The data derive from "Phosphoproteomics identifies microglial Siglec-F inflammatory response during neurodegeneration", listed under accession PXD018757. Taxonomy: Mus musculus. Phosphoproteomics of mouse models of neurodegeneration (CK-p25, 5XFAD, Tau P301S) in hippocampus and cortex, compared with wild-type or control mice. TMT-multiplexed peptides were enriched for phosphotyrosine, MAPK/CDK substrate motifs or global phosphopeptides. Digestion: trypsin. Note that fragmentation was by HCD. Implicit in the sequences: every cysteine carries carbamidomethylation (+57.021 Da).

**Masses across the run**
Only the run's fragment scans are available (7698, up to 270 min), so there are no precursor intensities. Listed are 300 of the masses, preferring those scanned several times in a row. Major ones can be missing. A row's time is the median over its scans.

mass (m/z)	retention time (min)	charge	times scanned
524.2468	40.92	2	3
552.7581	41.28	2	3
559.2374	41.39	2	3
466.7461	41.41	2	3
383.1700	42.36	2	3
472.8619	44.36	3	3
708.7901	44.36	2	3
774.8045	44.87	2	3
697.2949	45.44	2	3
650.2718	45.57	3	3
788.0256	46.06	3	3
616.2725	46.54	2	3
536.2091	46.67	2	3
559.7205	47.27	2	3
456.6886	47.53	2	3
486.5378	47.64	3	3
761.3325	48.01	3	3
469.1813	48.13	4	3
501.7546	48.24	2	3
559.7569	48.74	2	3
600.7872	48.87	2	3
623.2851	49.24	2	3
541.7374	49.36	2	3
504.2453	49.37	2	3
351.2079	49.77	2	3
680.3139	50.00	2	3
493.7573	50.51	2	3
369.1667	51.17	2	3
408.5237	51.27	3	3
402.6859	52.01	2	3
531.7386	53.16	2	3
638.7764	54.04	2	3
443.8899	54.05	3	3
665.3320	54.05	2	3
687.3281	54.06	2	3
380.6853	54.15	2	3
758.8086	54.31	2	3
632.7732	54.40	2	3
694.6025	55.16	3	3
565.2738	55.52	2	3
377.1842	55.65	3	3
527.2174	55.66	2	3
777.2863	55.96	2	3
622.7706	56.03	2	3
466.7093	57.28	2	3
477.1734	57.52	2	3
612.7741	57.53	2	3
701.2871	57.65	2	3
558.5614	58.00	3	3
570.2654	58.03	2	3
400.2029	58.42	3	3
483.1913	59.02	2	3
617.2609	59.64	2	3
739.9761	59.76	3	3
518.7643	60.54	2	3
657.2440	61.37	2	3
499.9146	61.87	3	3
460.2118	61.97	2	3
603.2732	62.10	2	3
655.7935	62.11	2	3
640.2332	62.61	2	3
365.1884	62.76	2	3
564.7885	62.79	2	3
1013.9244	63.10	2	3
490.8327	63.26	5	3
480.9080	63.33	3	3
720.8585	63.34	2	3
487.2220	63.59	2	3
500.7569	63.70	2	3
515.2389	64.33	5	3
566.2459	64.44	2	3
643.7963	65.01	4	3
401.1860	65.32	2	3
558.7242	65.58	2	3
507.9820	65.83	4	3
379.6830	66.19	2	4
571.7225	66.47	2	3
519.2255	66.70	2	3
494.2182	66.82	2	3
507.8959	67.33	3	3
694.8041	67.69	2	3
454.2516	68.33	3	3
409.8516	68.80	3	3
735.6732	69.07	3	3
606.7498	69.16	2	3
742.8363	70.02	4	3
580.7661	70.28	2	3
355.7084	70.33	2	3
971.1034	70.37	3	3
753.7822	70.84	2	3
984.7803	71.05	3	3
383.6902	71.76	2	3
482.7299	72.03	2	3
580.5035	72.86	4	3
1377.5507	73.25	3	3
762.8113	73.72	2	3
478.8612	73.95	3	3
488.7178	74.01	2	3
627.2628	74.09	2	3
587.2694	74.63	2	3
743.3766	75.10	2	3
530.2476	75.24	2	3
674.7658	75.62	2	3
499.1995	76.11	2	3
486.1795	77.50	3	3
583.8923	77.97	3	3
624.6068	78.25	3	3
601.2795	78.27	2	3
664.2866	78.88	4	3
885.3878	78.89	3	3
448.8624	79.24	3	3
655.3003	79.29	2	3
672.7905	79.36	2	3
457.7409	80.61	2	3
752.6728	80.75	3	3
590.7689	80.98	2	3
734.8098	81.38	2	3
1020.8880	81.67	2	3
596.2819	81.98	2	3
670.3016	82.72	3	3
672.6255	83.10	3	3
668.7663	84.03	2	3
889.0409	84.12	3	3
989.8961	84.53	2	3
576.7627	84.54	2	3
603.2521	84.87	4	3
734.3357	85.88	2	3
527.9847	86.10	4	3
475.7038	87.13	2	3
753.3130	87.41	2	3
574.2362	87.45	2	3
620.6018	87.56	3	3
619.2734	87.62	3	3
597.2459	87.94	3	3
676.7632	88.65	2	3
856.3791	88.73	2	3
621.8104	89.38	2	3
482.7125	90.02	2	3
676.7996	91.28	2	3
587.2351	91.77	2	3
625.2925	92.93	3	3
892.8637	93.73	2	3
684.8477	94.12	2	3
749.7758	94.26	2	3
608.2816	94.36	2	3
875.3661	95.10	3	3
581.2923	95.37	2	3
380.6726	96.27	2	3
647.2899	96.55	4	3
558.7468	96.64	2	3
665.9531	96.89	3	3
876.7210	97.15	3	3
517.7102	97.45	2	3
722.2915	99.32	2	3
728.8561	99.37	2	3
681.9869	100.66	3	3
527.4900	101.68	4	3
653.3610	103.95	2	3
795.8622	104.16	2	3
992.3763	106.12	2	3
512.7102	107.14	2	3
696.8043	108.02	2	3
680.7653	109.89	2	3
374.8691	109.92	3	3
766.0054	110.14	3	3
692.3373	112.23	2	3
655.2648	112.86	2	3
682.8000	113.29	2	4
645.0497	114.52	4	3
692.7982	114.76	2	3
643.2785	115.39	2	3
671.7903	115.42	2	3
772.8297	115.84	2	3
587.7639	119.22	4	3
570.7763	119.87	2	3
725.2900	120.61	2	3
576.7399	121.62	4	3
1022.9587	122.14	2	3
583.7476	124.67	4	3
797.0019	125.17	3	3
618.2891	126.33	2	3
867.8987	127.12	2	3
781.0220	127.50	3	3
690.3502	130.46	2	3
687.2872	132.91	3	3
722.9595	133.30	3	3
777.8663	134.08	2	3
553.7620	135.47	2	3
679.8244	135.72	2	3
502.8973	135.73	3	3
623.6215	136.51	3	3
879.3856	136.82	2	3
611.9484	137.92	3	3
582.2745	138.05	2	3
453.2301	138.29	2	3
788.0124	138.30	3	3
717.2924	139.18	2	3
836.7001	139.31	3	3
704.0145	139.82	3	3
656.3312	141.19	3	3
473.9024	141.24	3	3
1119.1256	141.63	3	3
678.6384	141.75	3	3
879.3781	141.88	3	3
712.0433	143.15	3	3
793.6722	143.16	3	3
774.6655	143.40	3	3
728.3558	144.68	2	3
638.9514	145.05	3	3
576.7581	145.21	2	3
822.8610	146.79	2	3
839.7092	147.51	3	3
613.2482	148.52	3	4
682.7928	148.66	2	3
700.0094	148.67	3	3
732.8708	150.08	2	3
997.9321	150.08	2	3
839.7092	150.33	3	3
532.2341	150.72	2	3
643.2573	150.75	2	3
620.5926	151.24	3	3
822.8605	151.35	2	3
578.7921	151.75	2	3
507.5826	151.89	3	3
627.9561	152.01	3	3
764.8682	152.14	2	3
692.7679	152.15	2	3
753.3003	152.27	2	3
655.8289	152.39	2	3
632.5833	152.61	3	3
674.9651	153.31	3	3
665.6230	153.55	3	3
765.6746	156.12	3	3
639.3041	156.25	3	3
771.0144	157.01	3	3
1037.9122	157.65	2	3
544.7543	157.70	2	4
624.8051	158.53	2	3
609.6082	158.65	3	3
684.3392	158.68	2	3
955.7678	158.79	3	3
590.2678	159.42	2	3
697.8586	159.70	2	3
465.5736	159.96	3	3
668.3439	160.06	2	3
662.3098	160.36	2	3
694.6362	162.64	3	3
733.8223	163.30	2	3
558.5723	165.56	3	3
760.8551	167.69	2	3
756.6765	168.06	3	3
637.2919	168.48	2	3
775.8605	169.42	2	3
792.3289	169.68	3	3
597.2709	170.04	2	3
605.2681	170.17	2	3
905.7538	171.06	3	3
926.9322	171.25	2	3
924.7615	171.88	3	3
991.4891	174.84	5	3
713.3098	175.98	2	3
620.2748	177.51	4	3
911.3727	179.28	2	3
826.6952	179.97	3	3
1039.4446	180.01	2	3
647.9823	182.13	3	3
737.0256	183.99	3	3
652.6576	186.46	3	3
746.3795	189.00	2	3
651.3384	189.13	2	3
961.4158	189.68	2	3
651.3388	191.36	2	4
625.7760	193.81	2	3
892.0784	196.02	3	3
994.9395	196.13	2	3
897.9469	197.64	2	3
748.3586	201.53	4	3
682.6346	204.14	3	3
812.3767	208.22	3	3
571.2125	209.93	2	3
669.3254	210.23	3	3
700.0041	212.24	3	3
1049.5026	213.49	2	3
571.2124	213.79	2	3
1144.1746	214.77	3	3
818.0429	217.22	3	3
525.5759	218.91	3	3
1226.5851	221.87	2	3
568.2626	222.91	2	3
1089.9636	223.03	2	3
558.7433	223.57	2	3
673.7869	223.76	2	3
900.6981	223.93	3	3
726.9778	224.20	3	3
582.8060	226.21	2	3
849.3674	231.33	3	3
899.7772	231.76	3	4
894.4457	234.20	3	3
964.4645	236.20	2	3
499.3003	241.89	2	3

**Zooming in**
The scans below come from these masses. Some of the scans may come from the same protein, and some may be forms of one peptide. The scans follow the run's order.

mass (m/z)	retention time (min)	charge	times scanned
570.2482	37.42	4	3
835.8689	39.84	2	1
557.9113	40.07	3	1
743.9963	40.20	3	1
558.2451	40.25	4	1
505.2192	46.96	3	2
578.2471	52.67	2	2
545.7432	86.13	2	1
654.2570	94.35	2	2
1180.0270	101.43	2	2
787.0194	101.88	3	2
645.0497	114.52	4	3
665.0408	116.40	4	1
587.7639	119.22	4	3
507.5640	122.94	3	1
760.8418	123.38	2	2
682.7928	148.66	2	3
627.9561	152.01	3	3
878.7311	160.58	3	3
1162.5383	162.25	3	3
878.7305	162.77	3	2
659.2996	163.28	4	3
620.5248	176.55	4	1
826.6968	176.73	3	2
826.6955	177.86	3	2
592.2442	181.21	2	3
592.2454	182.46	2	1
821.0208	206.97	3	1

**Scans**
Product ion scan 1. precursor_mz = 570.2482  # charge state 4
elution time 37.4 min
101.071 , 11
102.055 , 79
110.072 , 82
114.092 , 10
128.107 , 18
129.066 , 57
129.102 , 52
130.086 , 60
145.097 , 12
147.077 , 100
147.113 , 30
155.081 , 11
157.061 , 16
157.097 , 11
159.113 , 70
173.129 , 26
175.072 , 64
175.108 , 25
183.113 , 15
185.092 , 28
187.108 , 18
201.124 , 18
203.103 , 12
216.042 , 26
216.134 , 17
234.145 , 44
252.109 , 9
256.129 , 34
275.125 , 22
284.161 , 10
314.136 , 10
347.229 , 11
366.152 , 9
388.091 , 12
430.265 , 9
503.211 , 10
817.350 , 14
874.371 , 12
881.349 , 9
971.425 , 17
Peak labels: 101.07 -> int(AG-CO); 110.07 -> imm. H; 129.07 -> int(AG); 129.10 -> y1-H2O; 130.09 -> y1-NH3; 147.08 -> a2; 147.11 -> y1; 155.08 -> int(PG); 157.06 -> b2-H2O; 159.11 -> int(SV-CO); 173.13 -> int(VT-CO); 175.07 -> b2; 175.11 -> int(TT-CO); 183.11 -> int(VT-H2O); 185.09 -> int(TT-H2O); 187.11 -> int(SV); 201.12 -> int(VT); 203.10 -> int(TT); 216.04 -> imm. Y(ph); 216.13 -> y2-H2O; 234.15 -> y2; 252.11 -> int(HN); 256.13 -> b3-H2O; 275.13 -> int(HH); 347.23 -> y3; 366.15 -> int(HNN); 388.09 -> int(SGY[Phospho]); 430.27 -> y4-CH4SO; 503.21 -> int(HHNN); 817.35 -> y7-CH4SO; 874.37 -> y8-CH4SO; 881.35 -> y7; 971.43 -> y9-CH4SO
Top candidate: SSVTTAGHHHNNPGSGY[Phospho]M[Oxidation]LSK
Confidence: moderate, 65%
Other possibilities: SSVTTAGHHHNNPGS[Phospho]GYM[Oxidation]LSK - very low, 20%
The site of the modification is ambiguous.
From: Glutamate receptor ionotropic, NMDA 2B (Grin2b, Q01097)

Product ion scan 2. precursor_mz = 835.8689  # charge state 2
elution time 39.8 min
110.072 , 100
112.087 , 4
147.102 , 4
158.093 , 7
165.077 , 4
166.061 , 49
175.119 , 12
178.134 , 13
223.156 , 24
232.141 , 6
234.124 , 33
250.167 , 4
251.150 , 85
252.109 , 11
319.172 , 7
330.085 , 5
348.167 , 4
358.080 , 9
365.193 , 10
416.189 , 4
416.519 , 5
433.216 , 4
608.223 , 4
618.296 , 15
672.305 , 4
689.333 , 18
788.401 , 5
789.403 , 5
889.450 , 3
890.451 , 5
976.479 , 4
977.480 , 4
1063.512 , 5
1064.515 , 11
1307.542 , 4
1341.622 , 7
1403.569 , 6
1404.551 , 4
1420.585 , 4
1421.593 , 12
Peak labels: 110.07 -> imm. H; 112.09 -> imm. R-NH3; 158.09 -> y1-NH3; 175.12 -> y1; 223.16 -> a2; 232.14 -> y2; 251.15 -> b2; 252.11 -> int(HN); 319.17 -> y3; 330.09 -> int(NY[Phospho]-CO); 348.17 -> b3-NH3; 358.08 -> int(NY[Phospho]); 365.19 -> b3; 416.19 -> y4-NH3; 433.22 -> y4; 608.22 -> b4; 618.30 -> y6; 672.31 -> y7-NH3; 689.33 -> y7; 788.40 -> y8; 889.45 -> y9; 976.48 -> y10; 977.48 -> y10 M+1; 1063.51 -> y11; 1403.57 -> y13-NH3; 1420.59 -> y13; 1421.59 -> b13-H2O
Top candidate: LHNY[Phospho]SSTVAGQNSGR
Confidence: very high, 99%
From: Glutamate receptor ionotropic, NMDA 2B (Grin2b, Q01097)

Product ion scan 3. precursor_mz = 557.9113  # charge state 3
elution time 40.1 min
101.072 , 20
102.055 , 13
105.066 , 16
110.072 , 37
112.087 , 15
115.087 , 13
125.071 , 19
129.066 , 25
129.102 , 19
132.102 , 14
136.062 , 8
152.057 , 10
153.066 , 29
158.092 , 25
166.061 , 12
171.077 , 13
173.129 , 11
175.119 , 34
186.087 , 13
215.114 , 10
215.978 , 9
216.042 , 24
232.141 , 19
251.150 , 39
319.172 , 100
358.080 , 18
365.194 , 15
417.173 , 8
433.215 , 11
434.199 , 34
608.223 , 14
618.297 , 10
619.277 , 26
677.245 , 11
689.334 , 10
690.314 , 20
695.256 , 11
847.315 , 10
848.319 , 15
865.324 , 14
Against scan 2, this peptide measures about 0.99 Da heavier. Recurring here: scan 2's b2, b3, b4, y1, y2 and y3. Shifted by that mass: scan 2's y4 to 434.20, y6 to 619.28, y7 to 690.31.
Peak labels: 101.07 -> imm. Q; 110.07 -> imm. H; 112.09 -> imm. R-NH3; 129.07 -> int(AG); 158.09 -> y1-NH3; 175.12 -> y1; 186.09 -> int(GQ); 215.11 -> y2-NH3; 216.04 -> imm. Y(ph); 232.14 -> y2; 251.15 -> b2; 319.17 -> y3; 358.08 -> int(NY[Phospho]); 365.19 -> b3; 417.17 -> y4-NH3; 434.20 -> y4; 608.22 -> b4; 619.28 -> y6; 677.25 -> b5-H2O; 690.31 -> y7; 695.26 -> b5; 865.32 -> b7-H2O
Top candidate: LHNY[Phospho]SSTVAGQN[Deamidated]SGR
Confidence: high, 85%
From: Glutamate receptor ionotropic, NMDA 2B (Grin2b, Q01097)

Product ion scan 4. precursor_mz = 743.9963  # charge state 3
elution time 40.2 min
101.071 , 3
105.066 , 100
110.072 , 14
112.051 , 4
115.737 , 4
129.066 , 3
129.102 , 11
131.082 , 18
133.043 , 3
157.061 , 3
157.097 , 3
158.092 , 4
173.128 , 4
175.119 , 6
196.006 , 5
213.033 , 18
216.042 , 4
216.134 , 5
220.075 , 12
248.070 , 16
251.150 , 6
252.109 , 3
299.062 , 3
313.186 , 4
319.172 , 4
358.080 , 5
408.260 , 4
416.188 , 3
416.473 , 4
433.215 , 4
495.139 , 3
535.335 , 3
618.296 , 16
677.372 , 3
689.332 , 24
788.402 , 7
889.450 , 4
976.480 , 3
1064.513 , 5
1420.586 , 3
Against scan 2, this peptide measures about 559.24 Da heavier. The peaks in common include that scan's y3, y4, y6, y7, y8, y9, y10 and y13.
Peak labels: 101.07 -> imm. Q; 110.07 -> imm. H; 133.04 -> imm. C(cam); 158.09 -> y1-NH3; 175.12 -> y1; 216.04 -> imm. Y(ph); 220.08 -> a2; 248.07 -> b2; 313.19 -> int(PSK); 319.17 -> y3; 416.19 -> y4-NH3; 433.22 -> y4; 495.14 -> int(HNY[Phospho]); 618.30 -> y6; 677.37 -> int(PSKLHN); 689.33 -> y7; 788.40 -> y8; 889.45 -> y9; 976.48 -> y10; 1420.59 -> y13
Top candidate: SCPSKLHNY[Phospho]SSTVAGQNSGR
Confidence: moderate, 80%
Other possibilities: SCPSKLHNYS[Phospho]STVAGQNSGR - very low, 15%
The site of the modification is ambiguous.
From: Glutamate receptor ionotropic, NMDA 2B (Grin2b, Q01097)

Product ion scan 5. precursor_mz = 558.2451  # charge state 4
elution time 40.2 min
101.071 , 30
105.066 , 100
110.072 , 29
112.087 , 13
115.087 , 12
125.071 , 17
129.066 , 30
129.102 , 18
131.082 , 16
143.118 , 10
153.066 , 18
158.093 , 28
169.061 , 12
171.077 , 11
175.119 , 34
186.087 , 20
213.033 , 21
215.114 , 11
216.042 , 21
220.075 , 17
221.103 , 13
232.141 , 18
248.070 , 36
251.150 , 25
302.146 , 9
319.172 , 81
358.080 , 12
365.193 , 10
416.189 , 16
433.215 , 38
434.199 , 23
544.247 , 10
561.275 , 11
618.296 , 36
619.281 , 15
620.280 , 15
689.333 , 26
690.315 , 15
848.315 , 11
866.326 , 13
Peak labels: 101.07 -> imm. Q; 110.07 -> imm. H; 112.09 -> imm. R-NH3; 129.07 -> int(AG); 158.09 -> y1-NH3; 175.12 -> y1; 186.09 -> int(GQ); 215.11 -> y2-NH3; 220.08 -> a2; 232.14 -> y2; 248.07 -> b2; 251.15 -> int(LH); 302.15 -> y3-NH3; 319.17 -> y3; 365.19 -> int(LHN); 416.19 -> y4-NH3; 433.22 -> y4; 544.25 -> y5-NH3; 561.28 -> y5; 618.30 -> y6; 689.33 -> y7
Top candidate: SCPS[Phospho]KLHNYSSTVAGQNSGR
Confidence: low, 40%
Other possibilities: SCPSKLHNYS[Phospho]STVAGQNSGR - very low, 15%; SCPSKLHNYSS[Phospho]TVAGQNSGR - very low, 15%; SCPSKLHNY[Phospho]SSTVAGQNSGR - very low, 10%
The site of the modification is ambiguous.
From: Glutamate receptor ionotropic, NMDA 2B (Grin2b, Q01097), if the peptide is right

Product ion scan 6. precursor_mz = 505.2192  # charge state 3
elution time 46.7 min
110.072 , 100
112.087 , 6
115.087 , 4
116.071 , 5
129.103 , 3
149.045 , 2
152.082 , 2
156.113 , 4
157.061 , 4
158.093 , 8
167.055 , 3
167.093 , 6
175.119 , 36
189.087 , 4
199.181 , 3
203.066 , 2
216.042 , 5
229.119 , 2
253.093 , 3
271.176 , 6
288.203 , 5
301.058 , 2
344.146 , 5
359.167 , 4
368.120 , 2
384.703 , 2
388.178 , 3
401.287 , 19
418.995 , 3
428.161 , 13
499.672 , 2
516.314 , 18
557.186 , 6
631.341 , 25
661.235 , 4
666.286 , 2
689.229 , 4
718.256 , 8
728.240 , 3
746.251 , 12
Peak labels: 110.07 -> imm. H; 112.09 -> imm. R-NH3; 158.09 -> y1-NH3; 175.12 -> y1; 203.07 -> b2; 216.04 -> imm. Y(ph); 229.12 -> int(DL); 253.09 -> int(HD); 271.18 -> y2-NH3; 288.20 -> y2; 344.15 -> int(DDL); 359.17 -> b3; 368.12 -> int(HDD); 384.70 -> y6²⁺; 401.29 -> y3; 499.67 -> b8²⁺; 516.31 -> y4; 557.19 -> b9²⁺; 631.34 -> y5; 661.24 -> a5; 689.23 -> b5; 718.26 -> a6; 728.24 -> b6-H2O; 746.25 -> b6
Top candidate: SDRY[Phospho]SGHDDLIR
Confidence: very high, 98%
From: Glutamate receptor ionotropic, NMDA 2B (Grin2b, Q01097)

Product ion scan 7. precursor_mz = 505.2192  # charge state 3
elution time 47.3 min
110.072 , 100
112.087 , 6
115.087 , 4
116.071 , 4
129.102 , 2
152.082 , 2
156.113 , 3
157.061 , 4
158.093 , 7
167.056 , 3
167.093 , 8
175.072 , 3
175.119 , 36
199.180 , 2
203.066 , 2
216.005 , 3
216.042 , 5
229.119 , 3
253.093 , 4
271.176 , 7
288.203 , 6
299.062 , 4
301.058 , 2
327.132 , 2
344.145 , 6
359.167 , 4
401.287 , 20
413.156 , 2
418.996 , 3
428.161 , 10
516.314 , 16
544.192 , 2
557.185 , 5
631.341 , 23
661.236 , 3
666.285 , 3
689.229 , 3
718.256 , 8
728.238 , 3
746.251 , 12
The same precursor as scan 6. The peaks in common include scan 6's b5, b6, b9²⁺, y1, y2, y3, y4 and y5.
Peak labels: 110.07 -> imm. H; 112.09 -> imm. R-NH3; 158.09 -> y1-NH3; 175.07 -> a2; 175.12 -> y1; 203.07 -> b2; 216.04 -> imm. Y(ph); 229.12 -> int(DL); 253.09 -> int(HD); 271.18 -> y2-NH3; 288.20 -> y2; 344.15 -> int(DDL); 359.17 -> b3; 401.29 -> y3; 516.31 -> y4; 544.19 -> int(RY[Phospho]SG); 557.19 -> b9²⁺; 631.34 -> y5; 661.24 -> a5; 689.23 -> b5; 718.26 -> a6; 728.24 -> b6-H2O; 746.25 -> b6
Top candidate: SDRY[Phospho]SGHDDLIR
Confidence: very high, 98%
From: Glutamate receptor ionotropic, NMDA 2B (Grin2b, Q01097)

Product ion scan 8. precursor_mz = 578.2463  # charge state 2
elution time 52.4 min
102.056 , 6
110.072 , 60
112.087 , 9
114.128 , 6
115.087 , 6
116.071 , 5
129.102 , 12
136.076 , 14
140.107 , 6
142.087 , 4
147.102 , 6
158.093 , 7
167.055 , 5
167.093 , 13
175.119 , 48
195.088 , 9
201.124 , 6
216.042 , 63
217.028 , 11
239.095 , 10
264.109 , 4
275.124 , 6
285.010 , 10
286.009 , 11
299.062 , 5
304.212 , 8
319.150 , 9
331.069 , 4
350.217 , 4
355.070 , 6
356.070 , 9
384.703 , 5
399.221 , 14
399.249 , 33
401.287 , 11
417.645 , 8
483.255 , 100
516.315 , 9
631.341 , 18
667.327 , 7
Relative to scan 6, this peptide measures about 358.16 Da lighter. Recurring here: that scan's y1, y3, y4, y5 and y6²⁺. Moved by the same mass: scan 6's b5 to 331.07 (b2 here).
Peak labels: 110.07 -> imm. H; 112.09 -> imm. R-NH3; 136.08 -> imm. Y; 158.09 -> y1-NH3; 167.09 -> int(GH-CO); 175.12 -> y1; 195.09 -> int(GH); 216.04 -> a1; 331.07 -> b2; 384.70 -> y6²⁺; 401.29 -> y3; 516.32 -> y4; 631.34 -> y5
Top candidate: Y[Phospho]SGHDDLIR
Confidence: moderate, 70%
Other possibilities: YS[Phospho]GHDDLIR - very low, 30%
The site of the modification is ambiguous.
From: Glutamate receptor ionotropic, NMDA 2B (Grin2b, Q01097)

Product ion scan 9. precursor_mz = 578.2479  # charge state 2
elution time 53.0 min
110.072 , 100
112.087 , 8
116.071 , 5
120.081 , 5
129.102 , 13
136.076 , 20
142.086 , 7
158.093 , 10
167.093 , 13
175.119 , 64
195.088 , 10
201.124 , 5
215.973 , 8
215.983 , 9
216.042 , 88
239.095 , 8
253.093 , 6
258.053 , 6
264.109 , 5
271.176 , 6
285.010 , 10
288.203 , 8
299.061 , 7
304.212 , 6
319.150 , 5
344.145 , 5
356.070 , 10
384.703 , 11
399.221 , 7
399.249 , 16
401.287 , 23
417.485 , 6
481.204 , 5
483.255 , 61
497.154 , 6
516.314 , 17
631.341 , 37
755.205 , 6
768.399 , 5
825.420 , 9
Against scan 6, the neutral mass is about 358.15 Da lighter. Shared peaks include that scan's y1, y2, y3, y4, y5 and y6²⁺.
Peak labels: 110.07 -> imm. H; 112.09 -> imm. R-NH3; 136.08 -> imm. Y; 158.09 -> y1-NH3; 167.09 -> int(GH-CO); 175.12 -> y1; 195.09 -> int(GH); 216.04 -> a1; 253.09 -> int(HD); 271.18 -> y2-NH3; 288.20 -> y2; 344.15 -> int(DDL); 384.70 -> y6²⁺; 401.29 -> y3; 481.20 -> int(HDDL); 516.31 -> y4; 631.34 -> y5; 755.21 -> b6; 768.40 -> y6; 825.42 -> y7
Top candidate: Y[Phospho]SGHDDLIR
Confidence: moderate, 65%
Other possibilities: YS[Phospho]GHDDLIR - very low, 35%
The site of the modification is ambiguous.
From: Glutamate receptor ionotropic, NMDA 2B (Grin2b, Q01097)

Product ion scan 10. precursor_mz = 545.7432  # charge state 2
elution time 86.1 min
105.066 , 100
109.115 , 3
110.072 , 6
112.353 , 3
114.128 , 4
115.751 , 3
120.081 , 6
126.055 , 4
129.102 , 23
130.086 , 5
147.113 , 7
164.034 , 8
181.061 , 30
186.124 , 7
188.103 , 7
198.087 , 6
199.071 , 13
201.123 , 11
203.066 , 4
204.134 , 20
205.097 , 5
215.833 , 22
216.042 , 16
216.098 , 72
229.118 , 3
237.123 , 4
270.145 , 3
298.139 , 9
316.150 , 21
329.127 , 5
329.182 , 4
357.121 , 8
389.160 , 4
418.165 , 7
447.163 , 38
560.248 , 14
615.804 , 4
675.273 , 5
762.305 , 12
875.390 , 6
Peak labels: 129.10 -> y1-H2O; 130.09 -> y1-NH3; 147.11 -> y1; 186.12 -> y2-H2O; 188.10 -> a2; 198.09 -> b2-H2O; 199.07 -> b2-NH3; 204.13 -> y2; 216.04 -> imm. Y(ph); 216.10 -> b2; 298.14 -> int(LSD-H2O); 316.15 -> int(LSD); 329.18 -> b3; 447.16 -> y3; 560.25 -> y4; 675.27 -> y5; 762.31 -> y6; 875.39 -> y7
Top candidate: SQLSDLY[Phospho]GK
Confidence: very high, 99%
From: Glutamate receptor ionotropic, NMDA 2B (Grin2b, Q01097)

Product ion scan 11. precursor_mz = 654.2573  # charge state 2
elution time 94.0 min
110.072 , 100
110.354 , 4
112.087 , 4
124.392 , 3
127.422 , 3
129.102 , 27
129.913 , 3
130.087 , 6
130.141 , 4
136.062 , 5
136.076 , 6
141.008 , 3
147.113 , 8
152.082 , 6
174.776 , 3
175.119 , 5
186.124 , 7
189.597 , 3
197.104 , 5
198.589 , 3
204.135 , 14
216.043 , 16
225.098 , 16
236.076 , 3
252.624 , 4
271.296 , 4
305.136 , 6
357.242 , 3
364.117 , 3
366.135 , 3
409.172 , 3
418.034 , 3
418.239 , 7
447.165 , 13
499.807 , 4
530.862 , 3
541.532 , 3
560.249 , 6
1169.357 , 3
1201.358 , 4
Relative to scan 10, the neutral mass is about 217.03 Da heavier. Shared peaks include that scan's y1, y2, y3 and y4.
Peak labels: 110.07 -> imm. H; 129.10 -> y1-H2O; 130.09 -> y1-NH3; 136.08 -> imm. Y; 147.11 -> y1; 186.12 -> y2-H2O; 197.10 -> a2; 204.14 -> y2; 216.04 -> imm. Y(ph); 225.10 -> b2; 447.17 -> y3; 560.25 -> y4
Top candidate: HSQLS[Phospho]DLY[Phospho]GK
Confidence: very high, 98%
From: Glutamate receptor ionotropic, NMDA 2B (Grin2b, Q01097)

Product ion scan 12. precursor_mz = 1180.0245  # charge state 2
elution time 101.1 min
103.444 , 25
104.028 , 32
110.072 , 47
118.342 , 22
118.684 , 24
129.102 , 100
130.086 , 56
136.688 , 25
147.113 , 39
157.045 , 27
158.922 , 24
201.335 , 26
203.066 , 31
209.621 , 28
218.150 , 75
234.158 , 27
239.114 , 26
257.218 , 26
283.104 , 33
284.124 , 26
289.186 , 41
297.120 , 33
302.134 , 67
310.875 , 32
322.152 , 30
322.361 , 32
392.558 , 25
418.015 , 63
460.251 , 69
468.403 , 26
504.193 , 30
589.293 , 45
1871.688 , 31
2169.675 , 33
Peak labels: 110.07 -> imm. H; 129.10 -> y1-H2O; 130.09 -> y1-NH3; 147.11 -> y1; 203.07 -> b2; 218.15 -> y2; 239.11 -> int(TH); 284.12 -> b3-H2O; 289.19 -> y3; 302.13 -> b3; 460.25 -> y5; 504.19 -> b5; 589.29 -> y6
Top candidate: SDVSDISTHT[Phospho]VTYGNIEGNAAK
Confidence: low, 45%
Other possibilities: SDVSDISTHTVT[Phospho]YGNIEGNAAK - very low, 15%; SDVSDIST[Phospho]HTVTYGNIEGNAAK - very low, 10%; SDVSDISTHTVTY[Phospho]GNIEGNAAK - very low, 10%
The site of the modification is ambiguous.
From: Glutamate receptor ionotropic, NMDA 2B (Grin2b, Q01097), if the peptide is right

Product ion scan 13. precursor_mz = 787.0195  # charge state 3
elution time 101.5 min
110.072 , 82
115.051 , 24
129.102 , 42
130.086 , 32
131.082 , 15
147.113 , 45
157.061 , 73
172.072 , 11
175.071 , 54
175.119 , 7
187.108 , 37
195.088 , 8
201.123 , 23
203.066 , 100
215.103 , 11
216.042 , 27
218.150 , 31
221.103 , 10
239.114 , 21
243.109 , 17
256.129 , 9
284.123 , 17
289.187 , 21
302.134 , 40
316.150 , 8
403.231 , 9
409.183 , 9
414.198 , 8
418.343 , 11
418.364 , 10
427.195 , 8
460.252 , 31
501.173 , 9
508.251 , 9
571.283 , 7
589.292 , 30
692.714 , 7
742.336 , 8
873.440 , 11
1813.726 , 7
Peak labels: 110.07 -> imm. H; 129.10 -> y1-H2O; 130.09 -> y1-NH3; 147.11 -> y1; 172.07 -> int(GN); 175.07 -> a2; 187.11 -> int(VS); 201.12 -> y2-NH3; 203.07 -> b2; 215.10 -> int(DV); 218.15 -> y2; 221.10 -> int(TH-H2O); 239.11 -> int(TH); 243.11 -> int(GNA); 284.12 -> b3-H2O; 289.19 -> y3; 302.13 -> b3; 316.15 -> int(SDI); 403.23 -> y4; 414.20 -> int(GNIE); 427.20 -> int(STHT); 460.25 -> y5; 501.17 -> int(VT[Phospho]YG); 571.28 -> y6-H2O; 589.29 -> y6; 873.44 -> y9
Top candidate: SDVSDISTHTVT[Phospho]YGNIEGNAAK
Confidence: low, 55%
Other possibilities: SDVSDISTHTVTY[Phospho]GNIEGNAAK - very low, 20%; SDVSDISTHT[Phospho]VTYGNIEGNAAK - very low, 5%
The site of the modification is ambiguous.
From: Glutamate receptor ionotropic, NMDA 2B (Grin2b, Q01097), if the peptide is right

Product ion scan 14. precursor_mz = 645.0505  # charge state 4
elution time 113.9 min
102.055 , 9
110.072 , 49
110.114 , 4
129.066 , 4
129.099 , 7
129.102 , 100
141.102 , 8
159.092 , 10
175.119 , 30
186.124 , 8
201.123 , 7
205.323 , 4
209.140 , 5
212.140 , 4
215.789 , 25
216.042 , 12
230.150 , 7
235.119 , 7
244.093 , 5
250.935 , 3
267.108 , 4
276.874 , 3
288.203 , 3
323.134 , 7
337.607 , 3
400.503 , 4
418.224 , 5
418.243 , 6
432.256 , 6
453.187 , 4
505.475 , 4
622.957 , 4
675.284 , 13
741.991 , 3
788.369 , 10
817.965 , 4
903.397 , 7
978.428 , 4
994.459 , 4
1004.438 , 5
Peak labels: 102.06 -> imm. E; 110.07 -> imm. H; 159.09 -> imm. W; 175.12 -> y1; 212.14 -> b2-H2O; 216.04 -> imm. Y(ph); 230.15 -> b2; 432.26 -> y3; 453.19 -> int(HWE); 675.28 -> y4; 788.37 -> y5; 903.40 -> y6; 1004.44 -> y7
Top candidate: TKENSPHWEHVDLTDIY[Phospho]KER
Confidence: high, 90%
From: Glutamate receptor ionotropic, NMDA 2B (Grin2b, Q01097)

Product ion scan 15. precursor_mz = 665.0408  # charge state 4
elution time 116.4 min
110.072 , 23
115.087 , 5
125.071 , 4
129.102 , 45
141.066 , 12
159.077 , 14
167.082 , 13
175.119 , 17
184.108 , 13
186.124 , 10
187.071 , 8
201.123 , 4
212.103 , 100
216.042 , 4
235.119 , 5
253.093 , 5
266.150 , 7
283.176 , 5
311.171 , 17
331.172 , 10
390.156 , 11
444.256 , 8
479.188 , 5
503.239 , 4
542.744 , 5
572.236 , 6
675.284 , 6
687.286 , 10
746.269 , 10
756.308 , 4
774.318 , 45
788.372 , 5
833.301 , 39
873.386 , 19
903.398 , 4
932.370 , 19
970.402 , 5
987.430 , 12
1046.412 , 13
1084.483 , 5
Peak labels: 110.07 -> imm. H; 175.12 -> y1; 216.04 -> imm. Y(ph); 675.28 -> y4; 788.37 -> y5; 903.40 -> y6; 987.43 -> y7-NH3
Top candidate: TKENS[Phospho]PHWEHVDLTDIY[Phospho]KER
Confidence: low, 40%
Other possibilities: T[Phospho]KENSPHWEHVDLTDIY[Phospho]KER - very low, 10%; TKENSPHWEHVDLT[Phospho]DIY[Phospho]KER - very low, 5%
The site of the modification is ambiguous.
From: Glutamate receptor ionotropic, NMDA 2B (Grin2b, Q01097), if the peptide is right

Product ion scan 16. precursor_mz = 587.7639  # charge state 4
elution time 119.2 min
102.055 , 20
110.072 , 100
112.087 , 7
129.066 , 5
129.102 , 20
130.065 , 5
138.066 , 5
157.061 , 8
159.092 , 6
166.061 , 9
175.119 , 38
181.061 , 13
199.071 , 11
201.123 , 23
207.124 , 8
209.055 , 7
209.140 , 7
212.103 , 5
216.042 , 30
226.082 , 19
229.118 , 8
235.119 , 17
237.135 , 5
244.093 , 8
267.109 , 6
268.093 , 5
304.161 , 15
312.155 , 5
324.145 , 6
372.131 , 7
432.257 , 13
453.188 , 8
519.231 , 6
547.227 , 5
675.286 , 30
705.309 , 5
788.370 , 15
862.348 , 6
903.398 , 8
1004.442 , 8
Compared with scan 14, this peptide measures about 229.15 Da lighter. The peaks in common include that scan's y1, y3, y4, y5, y6 and y7.
Peak labels: 102.06 -> a1; 110.07 -> imm. H; 112.09 -> imm. R-NH3; 159.09 -> imm. W; 175.12 -> y1; 201.12 -> int(DL-CO); 207.12 -> int(PH-CO); 209.14 -> int(HV-CO); 216.04 -> imm. Y(ph); 226.08 -> b2-H2O; 229.12 -> int(DL); 235.12 -> int(PH); 237.14 -> int(HV); 244.09 -> b2; 267.11 -> int(EH); 304.16 -> y2; 324.15 -> int(HW); 372.13 -> int(Y[Phospho]K); 432.26 -> y3; 453.19 -> int(HWE); 547.23 -> b5-H2O; 675.29 -> y4; 788.37 -> y5; 862.35 -> b7-H2O; 903.40 -> y6; 1004.44 -> y7
Top candidate: ENSPHWEHVDLTDIY[Phospho]KER
Confidence: high, 90%
From: Glutamate receptor ionotropic, NMDA 2B (Grin2b, Q01097)

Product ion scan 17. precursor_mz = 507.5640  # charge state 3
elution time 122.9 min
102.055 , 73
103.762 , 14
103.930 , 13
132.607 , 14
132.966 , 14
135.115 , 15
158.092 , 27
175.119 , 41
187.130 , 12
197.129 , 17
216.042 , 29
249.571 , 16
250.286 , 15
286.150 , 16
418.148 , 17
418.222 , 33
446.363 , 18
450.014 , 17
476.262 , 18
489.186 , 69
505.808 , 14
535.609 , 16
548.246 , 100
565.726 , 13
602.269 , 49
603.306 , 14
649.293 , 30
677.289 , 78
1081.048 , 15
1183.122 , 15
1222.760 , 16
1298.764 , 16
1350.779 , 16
Peak labels: 102.06 -> imm. E; 158.09 -> y1-NH3; 175.12 -> y1; 216.04 -> imm. Y(ph); 286.15 -> b2; 418.15 -> y2; 489.19 -> y3; 548.25 -> b4; 602.27 -> y4; 649.29 -> a5; 677.29 -> b5
Top candidate: REFDEIELAY[Phospho]R
Confidence: very high, 99%
From: Glutamate receptor ionotropic, NMDA 2B (Grin2b, Q01097)

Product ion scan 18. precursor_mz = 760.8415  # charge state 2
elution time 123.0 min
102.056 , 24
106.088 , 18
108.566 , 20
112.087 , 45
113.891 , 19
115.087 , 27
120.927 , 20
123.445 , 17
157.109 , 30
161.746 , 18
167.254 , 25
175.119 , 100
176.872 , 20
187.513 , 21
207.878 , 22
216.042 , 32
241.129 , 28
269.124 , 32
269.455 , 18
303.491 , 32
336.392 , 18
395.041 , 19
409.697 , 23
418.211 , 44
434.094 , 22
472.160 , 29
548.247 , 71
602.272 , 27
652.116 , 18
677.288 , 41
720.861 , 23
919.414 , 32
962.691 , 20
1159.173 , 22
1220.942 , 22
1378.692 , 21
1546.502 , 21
Same neutral mass as scan 17, in a different charge state and at about the same time. The peaks in common include scan 17's b4, b5, y1 and y4.
Peak labels: 102.06 -> imm. E; 112.09 -> imm. R-NH3; 157.11 -> y1-H2O; 175.12 -> y1; 216.04 -> imm. Y(ph); 269.12 -> b2-NH3; 472.16 -> y3-NH3; 548.25 -> b4; 602.27 -> y4; 677.29 -> b5; 919.41 -> b7
Top candidate: REFDEIELAY[Phospho]R
Confidence: high, 90%
From: Glutamate receptor ionotropic, NMDA 2B (Grin2b, Q01097)

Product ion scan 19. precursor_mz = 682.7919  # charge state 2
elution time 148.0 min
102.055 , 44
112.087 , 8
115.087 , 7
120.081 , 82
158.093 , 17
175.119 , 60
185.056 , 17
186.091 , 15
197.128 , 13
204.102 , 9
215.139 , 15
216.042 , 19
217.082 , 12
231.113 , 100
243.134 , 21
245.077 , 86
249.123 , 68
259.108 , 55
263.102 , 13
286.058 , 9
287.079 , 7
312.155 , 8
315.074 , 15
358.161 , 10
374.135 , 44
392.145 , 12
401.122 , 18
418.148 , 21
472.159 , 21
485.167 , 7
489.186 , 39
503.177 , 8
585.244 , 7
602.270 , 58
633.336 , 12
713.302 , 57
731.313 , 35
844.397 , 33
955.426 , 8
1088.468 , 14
Relative to scan 18, this peptide measures about 156.10 Da lighter. Recurring here: that scan's y1 and y4. Shifted by that mass: scan 18's b4 to 392.15 (b3 here).
Peak labels: 102.06 -> a1; 112.09 -> imm. R-NH3; 120.08 -> imm. F; 158.09 -> y1-NH3; 175.12 -> y1; 215.14 -> int(EI-CO); 216.04 -> imm. Y(ph); 217.08 -> int(DE-CO); 243.13 -> int(EI); 245.08 -> int(DE); 249.12 -> a2; 259.11 -> b2-H2O; 263.10 -> int(FD); 287.08 -> int(AY[Phospho]-CO); 315.07 -> int(AY[Phospho]); 358.16 -> int(DEI); 374.14 -> b3-H2O; 392.15 -> b3; 401.12 -> y2-NH3; 418.15 -> y2; 472.16 -> y3-NH3; 489.19 -> y3; 503.18 -> b4-H2O; 585.24 -> y4-NH3; 602.27 -> y4; 713.30 -> y5-H2O; 731.31 -> y5; 844.40 -> y6; 955.43 -> y7-H2O; 1088.47 -> y8
Top candidate: EFDEIELAY[Phospho]R
Confidence: very high, 99%
From: Glutamate receptor ionotropic, NMDA 2B (Grin2b, Q01097)

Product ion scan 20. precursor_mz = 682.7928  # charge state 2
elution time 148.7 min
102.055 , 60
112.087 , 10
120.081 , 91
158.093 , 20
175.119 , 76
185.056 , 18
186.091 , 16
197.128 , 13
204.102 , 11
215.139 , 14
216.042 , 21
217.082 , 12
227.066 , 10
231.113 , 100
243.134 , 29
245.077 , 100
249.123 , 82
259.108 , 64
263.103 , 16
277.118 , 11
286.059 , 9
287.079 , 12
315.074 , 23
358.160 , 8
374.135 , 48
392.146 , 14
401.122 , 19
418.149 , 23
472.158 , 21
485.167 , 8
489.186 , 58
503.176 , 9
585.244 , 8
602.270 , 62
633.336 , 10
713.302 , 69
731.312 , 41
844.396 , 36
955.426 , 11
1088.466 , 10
The same precursor as scan 19. The peaks in common include that scan's b3, y1, y2, y3, y4, y5, y6 and y8.
Peak labels: 102.06 -> a1; 112.09 -> imm. R-NH3; 120.08 -> imm. F; 158.09 -> y1-NH3; 175.12 -> y1; 215.14 -> int(EI-CO); 216.04 -> imm. Y(ph); 217.08 -> int(DE-CO); 227.07 -> int(DE-H2O); 243.13 -> int(EI); 245.08 -> int(DE); 249.12 -> a2; 259.11 -> b2-H2O; 263.10 -> int(FD); 277.12 -> b2; 287.08 -> int(AY[Phospho]-CO); 315.07 -> int(AY[Phospho]); 358.16 -> int(DEI); 374.14 -> b3-H2O; 392.15 -> b3; 401.12 -> y2-NH3; 418.15 -> y2; 472.16 -> y3-NH3; 489.19 -> y3; 503.18 -> b4-H2O; 585.24 -> y4-NH3; 602.27 -> y4; 713.30 -> y5-H2O; 731.31 -> y5; 844.40 -> y6; 955.43 -> y7-H2O; 1088.47 -> y8
Top candidate: EFDEIELAY[Phospho]R
Confidence: very high, 99%
From: Glutamate receptor ionotropic, NMDA 2B (Grin2b, Q01097)

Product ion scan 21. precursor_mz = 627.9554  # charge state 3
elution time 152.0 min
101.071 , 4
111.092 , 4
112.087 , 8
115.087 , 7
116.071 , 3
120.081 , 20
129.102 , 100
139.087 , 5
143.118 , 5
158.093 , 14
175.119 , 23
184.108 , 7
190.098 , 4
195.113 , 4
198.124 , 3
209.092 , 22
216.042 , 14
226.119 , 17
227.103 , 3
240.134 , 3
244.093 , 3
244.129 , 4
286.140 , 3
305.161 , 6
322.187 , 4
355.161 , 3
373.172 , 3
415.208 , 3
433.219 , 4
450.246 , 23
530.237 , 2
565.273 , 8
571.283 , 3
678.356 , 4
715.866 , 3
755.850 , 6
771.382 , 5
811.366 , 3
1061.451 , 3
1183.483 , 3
Peak labels: 101.07 -> imm. Q; 112.09 -> imm. R-NH3; 120.08 -> imm. F; 158.09 -> y1-NH3; 175.12 -> y1; 216.04 -> imm. Y(ph); 226.12 -> b2-H2O; 227.10 -> b2-NH3; 244.13 -> b2; 305.16 -> y2-NH3; 322.19 -> y2; 355.16 -> b3-H2O; 373.17 -> b3; 433.22 -> y3-NH3; 450.25 -> y3; 565.27 -> y4; 678.36 -> y5; 1183.48 -> y8
Top candidate: DKEGLRDFY[Phospho]LDQFR
Confidence: very high, 98%
From: Glutamate receptor ionotropic, NMDA 2B (Grin2b, Q01097)

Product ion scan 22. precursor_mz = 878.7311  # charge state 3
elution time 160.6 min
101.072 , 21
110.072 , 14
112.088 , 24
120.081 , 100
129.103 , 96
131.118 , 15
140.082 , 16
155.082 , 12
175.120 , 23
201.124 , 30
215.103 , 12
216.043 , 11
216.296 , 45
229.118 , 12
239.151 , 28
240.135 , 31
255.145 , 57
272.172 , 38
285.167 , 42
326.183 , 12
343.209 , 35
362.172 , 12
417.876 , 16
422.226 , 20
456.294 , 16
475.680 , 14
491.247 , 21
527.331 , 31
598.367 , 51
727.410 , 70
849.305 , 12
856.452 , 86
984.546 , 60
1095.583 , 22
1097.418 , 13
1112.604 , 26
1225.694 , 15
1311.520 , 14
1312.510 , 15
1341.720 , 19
Peak labels: 101.07 -> imm. Q; 110.07 -> imm. H; 112.09 -> imm. R-NH3; 120.08 -> imm. F; 175.12 -> y1; 201.12 -> int(DL-CO); 215.10 -> int(VD); 216.04 -> imm. Y(ph); 229.12 -> int(DL); 255.15 -> y2-NH3; 272.17 -> y2; 285.17 -> b2; 326.18 -> y3-NH3; 343.21 -> y3; 362.17 -> int(FVD); 422.23 -> b3; 456.29 -> y4; 475.68 -> b7-H3PO4²⁺; 491.25 -> b4-H3PO4; 527.33 -> y5; 598.37 -> y6; 727.41 -> y7; 849.31 -> b6-H3PO4; 856.45 -> y8; 984.55 -> y9; 1095.58 -> y10-NH3; 1097.42 -> b8-H3PO4; 1112.60 -> y10; 1225.69 -> y11; 1311.52 -> b10-H3PO4
Top candidate: RQHS[Phospho]Y[Phospho]DTFVDLQKEEAALAPR
Confidence: moderate, 75%
Other possibilities: RQHSY[Phospho]DT[Phospho]FVDLQKEEAALAPR - very low, 15%; RQHS[Phospho]YDT[Phospho]FVDLQKEEAALAPR - very low, 10%
The site of the modification is ambiguous.
From: Glutamate receptor ionotropic, NMDA 2B (Grin2b, Q01097)

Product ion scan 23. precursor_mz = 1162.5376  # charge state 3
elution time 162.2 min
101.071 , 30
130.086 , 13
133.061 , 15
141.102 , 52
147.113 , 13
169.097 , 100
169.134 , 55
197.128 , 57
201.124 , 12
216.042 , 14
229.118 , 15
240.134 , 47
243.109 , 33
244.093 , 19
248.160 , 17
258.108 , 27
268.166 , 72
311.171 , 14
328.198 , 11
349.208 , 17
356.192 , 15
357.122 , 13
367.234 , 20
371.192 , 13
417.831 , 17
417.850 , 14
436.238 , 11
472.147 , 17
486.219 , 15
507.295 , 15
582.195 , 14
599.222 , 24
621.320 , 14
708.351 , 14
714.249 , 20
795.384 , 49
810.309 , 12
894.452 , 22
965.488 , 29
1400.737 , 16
Peak labels: 101.07 -> a2; 130.09 -> y1-NH3; 147.11 -> y1; 216.04 -> imm. Y(ph); 240.13 -> int(PAA); 243.11 -> b3; 248.16 -> y2; 268.17 -> int(APV); 328.20 -> a4; 349.21 -> y3; 356.19 -> b4; 367.23 -> int(PVAV); 371.19 -> int(LQE); 436.24 -> y4; 472.15 -> int(LY[Phospho]D); 486.22 -> int(QELD); 507.30 -> int(PAAPVA); 582.20 -> b5-NH3; 599.22 -> b5; 621.32 -> y6; 708.35 -> y7; 714.25 -> b6; 795.38 -> y8; 810.31 -> b7-NH3; 894.45 -> y9; 965.49 -> y10; 1400.74 -> y15
Top candidate: AGNLY[Phospho]DISEDNSLQELDQPAAPVAVSSNASTTK
Confidence: high, 90%
From: Glutamate receptor ionotropic, NMDA 2B (Grin2b, Q01097)

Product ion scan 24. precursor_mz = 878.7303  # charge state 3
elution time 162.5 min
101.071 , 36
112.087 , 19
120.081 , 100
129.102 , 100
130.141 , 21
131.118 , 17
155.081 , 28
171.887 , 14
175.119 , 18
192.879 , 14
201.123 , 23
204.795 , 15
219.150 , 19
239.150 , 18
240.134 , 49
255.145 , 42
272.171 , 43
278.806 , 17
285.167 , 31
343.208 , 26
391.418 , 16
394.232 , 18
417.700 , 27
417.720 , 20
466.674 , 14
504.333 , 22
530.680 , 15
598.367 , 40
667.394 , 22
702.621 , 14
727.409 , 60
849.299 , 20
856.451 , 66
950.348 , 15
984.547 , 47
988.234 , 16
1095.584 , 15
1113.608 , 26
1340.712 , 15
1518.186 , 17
Peak labels: 101.07 -> imm. Q; 112.09 -> imm. R-NH3; 120.08 -> imm. F; 175.12 -> y1; 255.15 -> y2-NH3; 272.17 -> y2; 285.17 -> b2; 343.21 -> y3; 394.23 -> a3; 598.37 -> y6; 727.41 -> y7; 849.30 -> b6-H3PO4; 856.45 -> y8; 950.35 -> b7-H3PO4; 984.55 -> y9; 1095.58 -> y10-NH3; 1340.71 -> y12
Top candidate: RQHS[Phospho]Y[Phospho]DTFVDLQKEEAALAPR
Confidence: moderate, 80%
Other possibilities: RQHSY[Phospho]DT[Phospho]FVDLQKEEAALAPR - very low, 15%
The site of the modification is ambiguous.
From: Glutamate receptor ionotropic, NMDA 2B (Grin2b, Q01097)

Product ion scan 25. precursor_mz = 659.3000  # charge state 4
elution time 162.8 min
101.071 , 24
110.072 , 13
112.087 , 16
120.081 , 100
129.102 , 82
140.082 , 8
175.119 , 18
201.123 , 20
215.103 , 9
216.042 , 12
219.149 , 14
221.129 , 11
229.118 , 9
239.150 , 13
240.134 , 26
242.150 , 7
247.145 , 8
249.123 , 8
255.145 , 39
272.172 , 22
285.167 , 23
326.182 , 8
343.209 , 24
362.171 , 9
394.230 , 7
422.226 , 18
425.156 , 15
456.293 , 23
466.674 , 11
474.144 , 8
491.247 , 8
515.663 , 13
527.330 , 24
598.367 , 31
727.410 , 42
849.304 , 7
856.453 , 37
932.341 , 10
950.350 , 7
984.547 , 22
Peak labels: 101.07 -> imm. Q; 110.07 -> imm. H; 112.09 -> imm. R-NH3; 120.08 -> imm. F; 175.12 -> y1; 201.12 -> int(DL-CO); 215.10 -> int(VD); 216.04 -> imm. Y(ph); 219.15 -> int(FV-CO); 221.13 -> int(TF-CO); 229.12 -> int(DL); 242.15 -> int(LQ); 247.15 -> int(FV); 249.12 -> int(TF); 255.15 -> y2-NH3; 272.17 -> y2; 285.17 -> b2; 326.18 -> y3-NH3; 343.21 -> y3; 362.17 -> int(FVD); 394.23 -> a3; 422.23 -> b3; 425.16 -> b6-H3PO4²⁺; 456.29 -> y4; 474.14 -> b6²⁺; 491.25 -> b4-H3PO4; 515.66 -> b7-H2O²⁺; 527.33 -> y5; 598.37 -> y6; 727.41 -> y7; 849.30 -> b6-H3PO4; 856.45 -> y8; 950.35 -> b7-H3PO4; 984.55 -> y9
Top candidate: RQHS[Phospho]Y[Phospho]DTFVDLQKEEAALAPR
Confidence: very high, 98%
From: Glutamate receptor ionotropic, NMDA 2B (Grin2b, Q01097)

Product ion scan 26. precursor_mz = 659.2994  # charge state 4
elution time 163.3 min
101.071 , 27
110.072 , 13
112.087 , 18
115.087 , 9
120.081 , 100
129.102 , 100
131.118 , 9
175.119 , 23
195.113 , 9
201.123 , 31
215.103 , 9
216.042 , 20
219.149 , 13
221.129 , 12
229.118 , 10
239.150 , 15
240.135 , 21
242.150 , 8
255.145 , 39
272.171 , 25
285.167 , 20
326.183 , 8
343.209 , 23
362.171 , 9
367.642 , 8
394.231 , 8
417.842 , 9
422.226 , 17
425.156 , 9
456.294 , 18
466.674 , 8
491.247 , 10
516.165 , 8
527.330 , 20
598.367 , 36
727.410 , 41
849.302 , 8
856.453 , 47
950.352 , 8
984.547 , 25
The same precursor as scan 25. Recurring here: scan 25's y2, y3, y4, y5, y6, y7, y8 and y9.
Peak labels: 101.07 -> imm. Q; 110.07 -> imm. H; 112.09 -> imm. R-NH3; 120.08 -> imm. F; 175.12 -> y1; 201.12 -> int(DL-CO); 215.10 -> int(VD); 216.04 -> imm. Y(ph); 229.12 -> int(DL); 242.15 -> int(LQ); 255.15 -> y2-NH3; 272.17 -> y2; 285.17 -> b2; 326.18 -> y3-NH3; 343.21 -> y3; 362.17 -> int(FVD); 367.64 -> b5-H3PO4²⁺; 394.23 -> a3; 422.23 -> b3; 425.16 -> b6-H3PO4²⁺; 456.29 -> y4; 491.25 -> b4-H3PO4; 527.33 -> y5; 598.37 -> y6; 727.41 -> y7; 849.30 -> b6-H3PO4; 856.45 -> y8; 950.35 -> b7-H3PO4; 984.55 -> y9
Top candidate: RQHS[Phospho]Y[Phospho]DTFVDLQKEEAALAPR
Confidence: very high, 98%
From: Glutamate receptor ionotropic, NMDA 2B (Grin2b, Q01097)

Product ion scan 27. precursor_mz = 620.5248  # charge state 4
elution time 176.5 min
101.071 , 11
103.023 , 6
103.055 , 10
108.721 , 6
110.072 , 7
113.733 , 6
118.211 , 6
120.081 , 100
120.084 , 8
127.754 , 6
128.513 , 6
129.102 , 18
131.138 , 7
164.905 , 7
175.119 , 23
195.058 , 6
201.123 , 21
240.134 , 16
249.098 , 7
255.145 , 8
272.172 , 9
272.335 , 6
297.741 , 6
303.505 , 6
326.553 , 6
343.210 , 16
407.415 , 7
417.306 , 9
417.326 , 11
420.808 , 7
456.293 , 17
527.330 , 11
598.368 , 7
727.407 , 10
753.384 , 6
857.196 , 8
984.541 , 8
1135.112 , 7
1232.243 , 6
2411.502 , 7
Peak labels: 101.07 -> a1; 110.07 -> imm. H; 120.08 -> imm. F; 175.12 -> y1; 249.10 -> b2-NH3; 255.15 -> y2-NH3; 272.17 -> y2; 343.21 -> y3; 456.29 -> y4; 527.33 -> y5; 598.37 -> y6; 727.41 -> y7; 984.54 -> y9
Top candidate: QHSY[Phospho]DT[Phospho]FVDLQKEEAALAPR as its M+1 isotope
Confidence: low, 55%
Other possibilities: QHS[Phospho]Y[Phospho]DTFVDLQKEEAALAPR as its M+1 isotope - very low, 25%; QHS[Phospho]YDT[Phospho]FVDLQKEEAALAPR as its M+1 isotope - very low, 5%
The site of the modification is ambiguous.
From: Glutamate receptor ionotropic, NMDA 2B (Grin2b, Q01097)

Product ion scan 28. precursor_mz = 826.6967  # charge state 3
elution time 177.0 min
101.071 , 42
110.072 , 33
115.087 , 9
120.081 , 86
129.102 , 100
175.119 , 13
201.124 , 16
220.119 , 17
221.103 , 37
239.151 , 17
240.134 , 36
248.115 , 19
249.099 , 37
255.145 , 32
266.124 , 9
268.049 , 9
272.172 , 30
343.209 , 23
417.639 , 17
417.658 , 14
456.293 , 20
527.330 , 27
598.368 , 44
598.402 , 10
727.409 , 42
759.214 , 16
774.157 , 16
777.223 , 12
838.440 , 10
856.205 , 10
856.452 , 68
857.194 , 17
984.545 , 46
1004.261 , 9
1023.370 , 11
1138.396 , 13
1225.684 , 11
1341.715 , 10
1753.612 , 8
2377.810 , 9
Compared with scan 26, the neutral mass is about 156.10 Da lighter. The peaks in common include that scan's y2, y3, y4, y5, y6, y7, y8 and y9. Moved by the same mass: scan 26's b3 to 266.12 (b2 here).
Peak labels: 101.07 -> a1; 110.07 -> imm. H; 120.08 -> imm. F; 175.12 -> y1; 248.12 -> b2-H2O; 249.10 -> b2-NH3; 255.15 -> y2-NH3; 266.12 -> b2; 272.17 -> y2; 343.21 -> y3; 456.29 -> y4; 527.33 -> y5; 598.37 -> y6; 727.41 -> y7; 774.16 -> b5-NH3; 838.44 -> y8-H2O; 856.45 -> y8; 984.55 -> y9; 1225.68 -> y11
Top candidate: QHS[Phospho]Y[Phospho]DTFVDLQKEEAALAPR
Confidence: low, 60%
Other possibilities: QHSY[Phospho]DT[Phospho]FVDLQKEEAALAPR - very low, 35%; QHS[Phospho]YDT[Phospho]FVDLQKEEAALAPR - very low, 5%
The site of the modification is ambiguous.
From: Glutamate receptor ionotropic, NMDA 2B (Grin2b, Q01097)

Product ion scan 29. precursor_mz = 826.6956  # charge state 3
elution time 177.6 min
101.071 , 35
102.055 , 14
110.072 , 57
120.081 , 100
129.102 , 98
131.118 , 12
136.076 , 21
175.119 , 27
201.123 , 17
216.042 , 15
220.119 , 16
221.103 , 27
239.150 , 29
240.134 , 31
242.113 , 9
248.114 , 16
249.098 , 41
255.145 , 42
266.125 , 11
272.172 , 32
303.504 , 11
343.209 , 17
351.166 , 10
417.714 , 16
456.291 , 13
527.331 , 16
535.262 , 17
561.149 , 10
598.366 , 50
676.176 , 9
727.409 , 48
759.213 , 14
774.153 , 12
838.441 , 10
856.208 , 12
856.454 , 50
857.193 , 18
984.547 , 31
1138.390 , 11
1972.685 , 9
Compared with scan 26, the neutral mass is about 156.10 Da lighter. Recurring here: scan 26's y2, y3, y4, y5, y6, y7, y8 and y9. Shifted by that mass: that scan's b3 to 266.13 (b2 here).
Peak labels: 101.07 -> a1; 102.06 -> imm. E; 110.07 -> imm. H; 120.08 -> imm. F; 136.08 -> imm. Y; 175.12 -> y1; 216.04 -> imm. Y(ph); 248.11 -> b2-H2O; 249.10 -> b2-NH3; 255.15 -> y2-NH3; 266.13 -> b2; 272.17 -> y2; 343.21 -> y3; 456.29 -> y4; 527.33 -> y5; 598.37 -> y6; 727.41 -> y7; 774.15 -> b5-NH3; 838.44 -> y8-H2O; 856.45 -> y8; 984.55 -> y9
Top candidate: QHS[Phospho]Y[Phospho]DTFVDLQKEEAALAPR
Confidence: moderate, 65%
Other possibilities: QHSY[Phospho]DT[Phospho]FVDLQKEEAALAPR - very low, 30%; QHS[Phospho]YDT[Phospho]FVDLQKEEAALAPR - very low, 5%
The site of the modification is ambiguous.
From: Glutamate receptor ionotropic, NMDA 2B (Grin2b, Q01097)

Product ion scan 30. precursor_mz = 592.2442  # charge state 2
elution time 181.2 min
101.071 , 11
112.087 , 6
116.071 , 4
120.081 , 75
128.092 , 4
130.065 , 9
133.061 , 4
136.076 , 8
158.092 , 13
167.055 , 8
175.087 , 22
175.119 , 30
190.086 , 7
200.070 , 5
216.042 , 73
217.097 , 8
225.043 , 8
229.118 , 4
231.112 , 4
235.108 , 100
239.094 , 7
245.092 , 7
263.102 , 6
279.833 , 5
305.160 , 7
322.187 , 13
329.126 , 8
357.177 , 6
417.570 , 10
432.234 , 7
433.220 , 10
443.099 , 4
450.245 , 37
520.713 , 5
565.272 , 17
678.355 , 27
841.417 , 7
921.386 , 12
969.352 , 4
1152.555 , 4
Relative to scan 21, this peptide measures about 698.37 Da lighter. The peaks in common include that scan's y1, y2, y3, y4 and y5.
Peak labels: 101.07 -> imm. Q; 112.09 -> imm. R-NH3; 120.08 -> imm. F; 136.08 -> imm. Y; 158.09 -> y1-NH3; 175.12 -> y1; 216.04 -> imm. Y(ph); 229.12 -> int(LD); 235.11 -> a2; 245.09 -> b2-H2O; 263.10 -> b2; 305.16 -> y2-NH3; 322.19 -> y2; 357.18 -> int(LDQ); 432.23 -> y3-H2O; 433.22 -> y3-NH3; 450.25 -> y3; 565.27 -> y4; 678.36 -> y5; 921.39 -> y6
Top candidate: DFY[Phospho]LDQFR
Confidence: very high, 99%
From: Glutamate receptor ionotropic, NMDA 2B (Grin2b, Q01097)

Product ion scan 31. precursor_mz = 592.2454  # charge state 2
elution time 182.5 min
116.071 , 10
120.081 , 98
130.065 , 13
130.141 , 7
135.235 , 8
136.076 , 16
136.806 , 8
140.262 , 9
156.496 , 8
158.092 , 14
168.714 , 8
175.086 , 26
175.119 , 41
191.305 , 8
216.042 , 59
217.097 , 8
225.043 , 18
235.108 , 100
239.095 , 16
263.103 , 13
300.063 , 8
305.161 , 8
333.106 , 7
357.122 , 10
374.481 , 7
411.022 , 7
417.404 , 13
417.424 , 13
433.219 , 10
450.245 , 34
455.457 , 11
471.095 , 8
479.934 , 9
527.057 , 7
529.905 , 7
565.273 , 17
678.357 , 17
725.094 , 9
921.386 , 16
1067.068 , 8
Same precursor as scan 30. Shared peaks include that scan's b2, y1, y3, y4, y5 and y6.
Peak labels: 120.08 -> imm. F; 136.08 -> imm. Y; 158.09 -> y1-NH3; 175.12 -> y1; 216.04 -> imm. Y(ph); 235.11 -> a2; 263.10 -> b2; 305.16 -> y2-NH3; 357.12 -> int(Y[Phospho]L); 433.22 -> y3-NH3; 450.25 -> y3; 565.27 -> y4; 678.36 -> y5; 921.39 -> y6
Top candidate: DFY[Phospho]LDQFR
Confidence: very high, 99%
From: Glutamate receptor ionotropic, NMDA 2B (Grin2b, Q01097)

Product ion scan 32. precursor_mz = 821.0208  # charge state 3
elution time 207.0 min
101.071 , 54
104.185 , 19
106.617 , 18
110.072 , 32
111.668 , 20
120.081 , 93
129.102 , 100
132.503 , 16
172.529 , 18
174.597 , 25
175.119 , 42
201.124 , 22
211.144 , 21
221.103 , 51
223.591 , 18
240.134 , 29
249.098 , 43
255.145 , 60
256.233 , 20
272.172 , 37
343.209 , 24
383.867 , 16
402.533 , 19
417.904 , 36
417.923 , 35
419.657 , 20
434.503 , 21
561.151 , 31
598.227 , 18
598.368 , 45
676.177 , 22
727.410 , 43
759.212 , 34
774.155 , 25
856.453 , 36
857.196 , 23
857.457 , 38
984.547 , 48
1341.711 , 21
Against scan 26, the neutral mass is about 173.13 Da lighter. Shared peaks include scan 26's y1, y2, y3, y6, y7, y8 and y9. Shifted by that mass: scan 26's b3 to 249.10 (b2 here).
Peak labels: 101.07 -> imm. Q; 110.07 -> imm. H; 120.08 -> imm. F; 175.12 -> y1; 221.10 -> a2; 249.10 -> b2; 255.15 -> y2-NH3; 272.17 -> y2; 343.21 -> y3; 561.15 -> b4-H3PO4; 598.37 -> y6; 676.18 -> b5-H3PO4; 727.41 -> y7; 774.16 -> b5; 856.45 -> y8; 857.20 -> b6-H2O; 857.46 -> y8 M+1; 984.55 -> y9
Top candidate: [Gln->pyro-Glu]-QHS[Phospho]Y[Phospho]DTFVDLQKEEAALAPR
Confidence: high, 95%
From: Glutamate receptor ionotropic, NMDA 2B (Grin2b, Q01097)

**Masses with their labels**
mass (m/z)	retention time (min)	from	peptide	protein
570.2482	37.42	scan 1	SSVTTAGHHHNNPGSGY[Phospho]M[Oxidation]LSK (site uncertain)	Grin2b
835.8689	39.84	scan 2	LHNY[Phospho]SSTVAGQNSGR	Grin2b
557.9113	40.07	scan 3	LHNY[Phospho]SSTVAGQN[Deamidated]SGR	Grin2b
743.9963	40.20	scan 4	SCPSKLHNY[Phospho]SSTVAGQNSGR (site uncertain)	Grin2b
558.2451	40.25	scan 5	SCPS[Phospho]KLHNYSSTVAGQNSGR (only a guess)	Grin2b, if the peptide is right
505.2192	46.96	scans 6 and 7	SDRY[Phospho]SGHDDLIR	Grin2b
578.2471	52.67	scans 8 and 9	Y[Phospho]SGHDDLIR (site uncertain)	Grin2b
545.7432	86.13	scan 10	SQLSDLY[Phospho]GK	Grin2b
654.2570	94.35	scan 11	HSQLS[Phospho]DLY[Phospho]GK	Grin2b
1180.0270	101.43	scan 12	SDVSDISTHT[Phospho]VTYGNIEGNAAK (only a guess)	Grin2b, if the peptide is right
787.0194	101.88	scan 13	SDVSDISTHTVT[Phospho]YGNIEGNAAK (uncertain)	Grin2b, if the peptide is right
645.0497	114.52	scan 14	TKENSPHWEHVDLTDIY[Phospho]KER	Grin2b
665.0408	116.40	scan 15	TKENS[Phospho]PHWEHVDLTDIY[Phospho]KER (only a guess)	Grin2b, if the peptide is right
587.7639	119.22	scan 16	ENSPHWEHVDLTDIY[Phospho]KER	Grin2b
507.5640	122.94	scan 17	REFDEIELAY[Phospho]R	Grin2b
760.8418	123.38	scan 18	REFDEIELAY[Phospho]R	Grin2b
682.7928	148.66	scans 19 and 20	EFDEIELAY[Phospho]R	Grin2b
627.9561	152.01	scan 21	DKEGLRDFY[Phospho]LDQFR	Grin2b
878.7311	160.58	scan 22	RQHS[Phospho]Y[Phospho]DTFVDLQKEEAALAPR (site uncertain)	Grin2b
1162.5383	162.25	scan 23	AGNLY[Phospho]DISEDNSLQELDQPAAPVAVSSNASTTK	Grin2b
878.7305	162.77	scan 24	RQHS[Phospho]Y[Phospho]DTFVDLQKEEAALAPR (site uncertain)	Grin2b
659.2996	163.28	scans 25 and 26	RQHS[Phospho]Y[Phospho]DTFVDLQKEEAALAPR	Grin2b
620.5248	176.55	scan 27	QHSY[Phospho]DT[Phospho]FVDLQKEEAALAPR as its M+1 isotope (site uncertain)	Grin2b
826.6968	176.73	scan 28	QHS[Phospho]Y[Phospho]DTFVDLQKEEAALAPR (site uncertain)	Grin2b
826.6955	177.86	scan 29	QHS[Phospho]Y[Phospho]DTFVDLQKEEAALAPR (site uncertain)	Grin2b
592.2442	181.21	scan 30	DFY[Phospho]LDQFR	Grin2b
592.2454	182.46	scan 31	DFY[Phospho]LDQFR	Grin2b
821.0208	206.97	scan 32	[Gln->pyro-Glu]-QHS[Phospho]Y[Phospho]DTFVDLQKEEAALAPR	Grin2b

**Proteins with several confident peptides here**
- Scans 1, 2, 3, 4, 6, 7, 8, 9, 10, 11, 14, 16, 17, 18, 19, 20, 21, 22, 23, 24, 25, 26, 27, 28, 29, 30, 31 and 32: 16 peptides of Glutamate receptor ionotropic, NMDA 2B (Grin2b, Q01097). These scans cover residues 1032-1041, 1046-1057, 1100-1110, 1125-1158, 1217-1236, 1248-1280, 1300-1320 and 1353-1373 of its 1482 residues. Scans 5, 12, 13 and 15 may belong here too.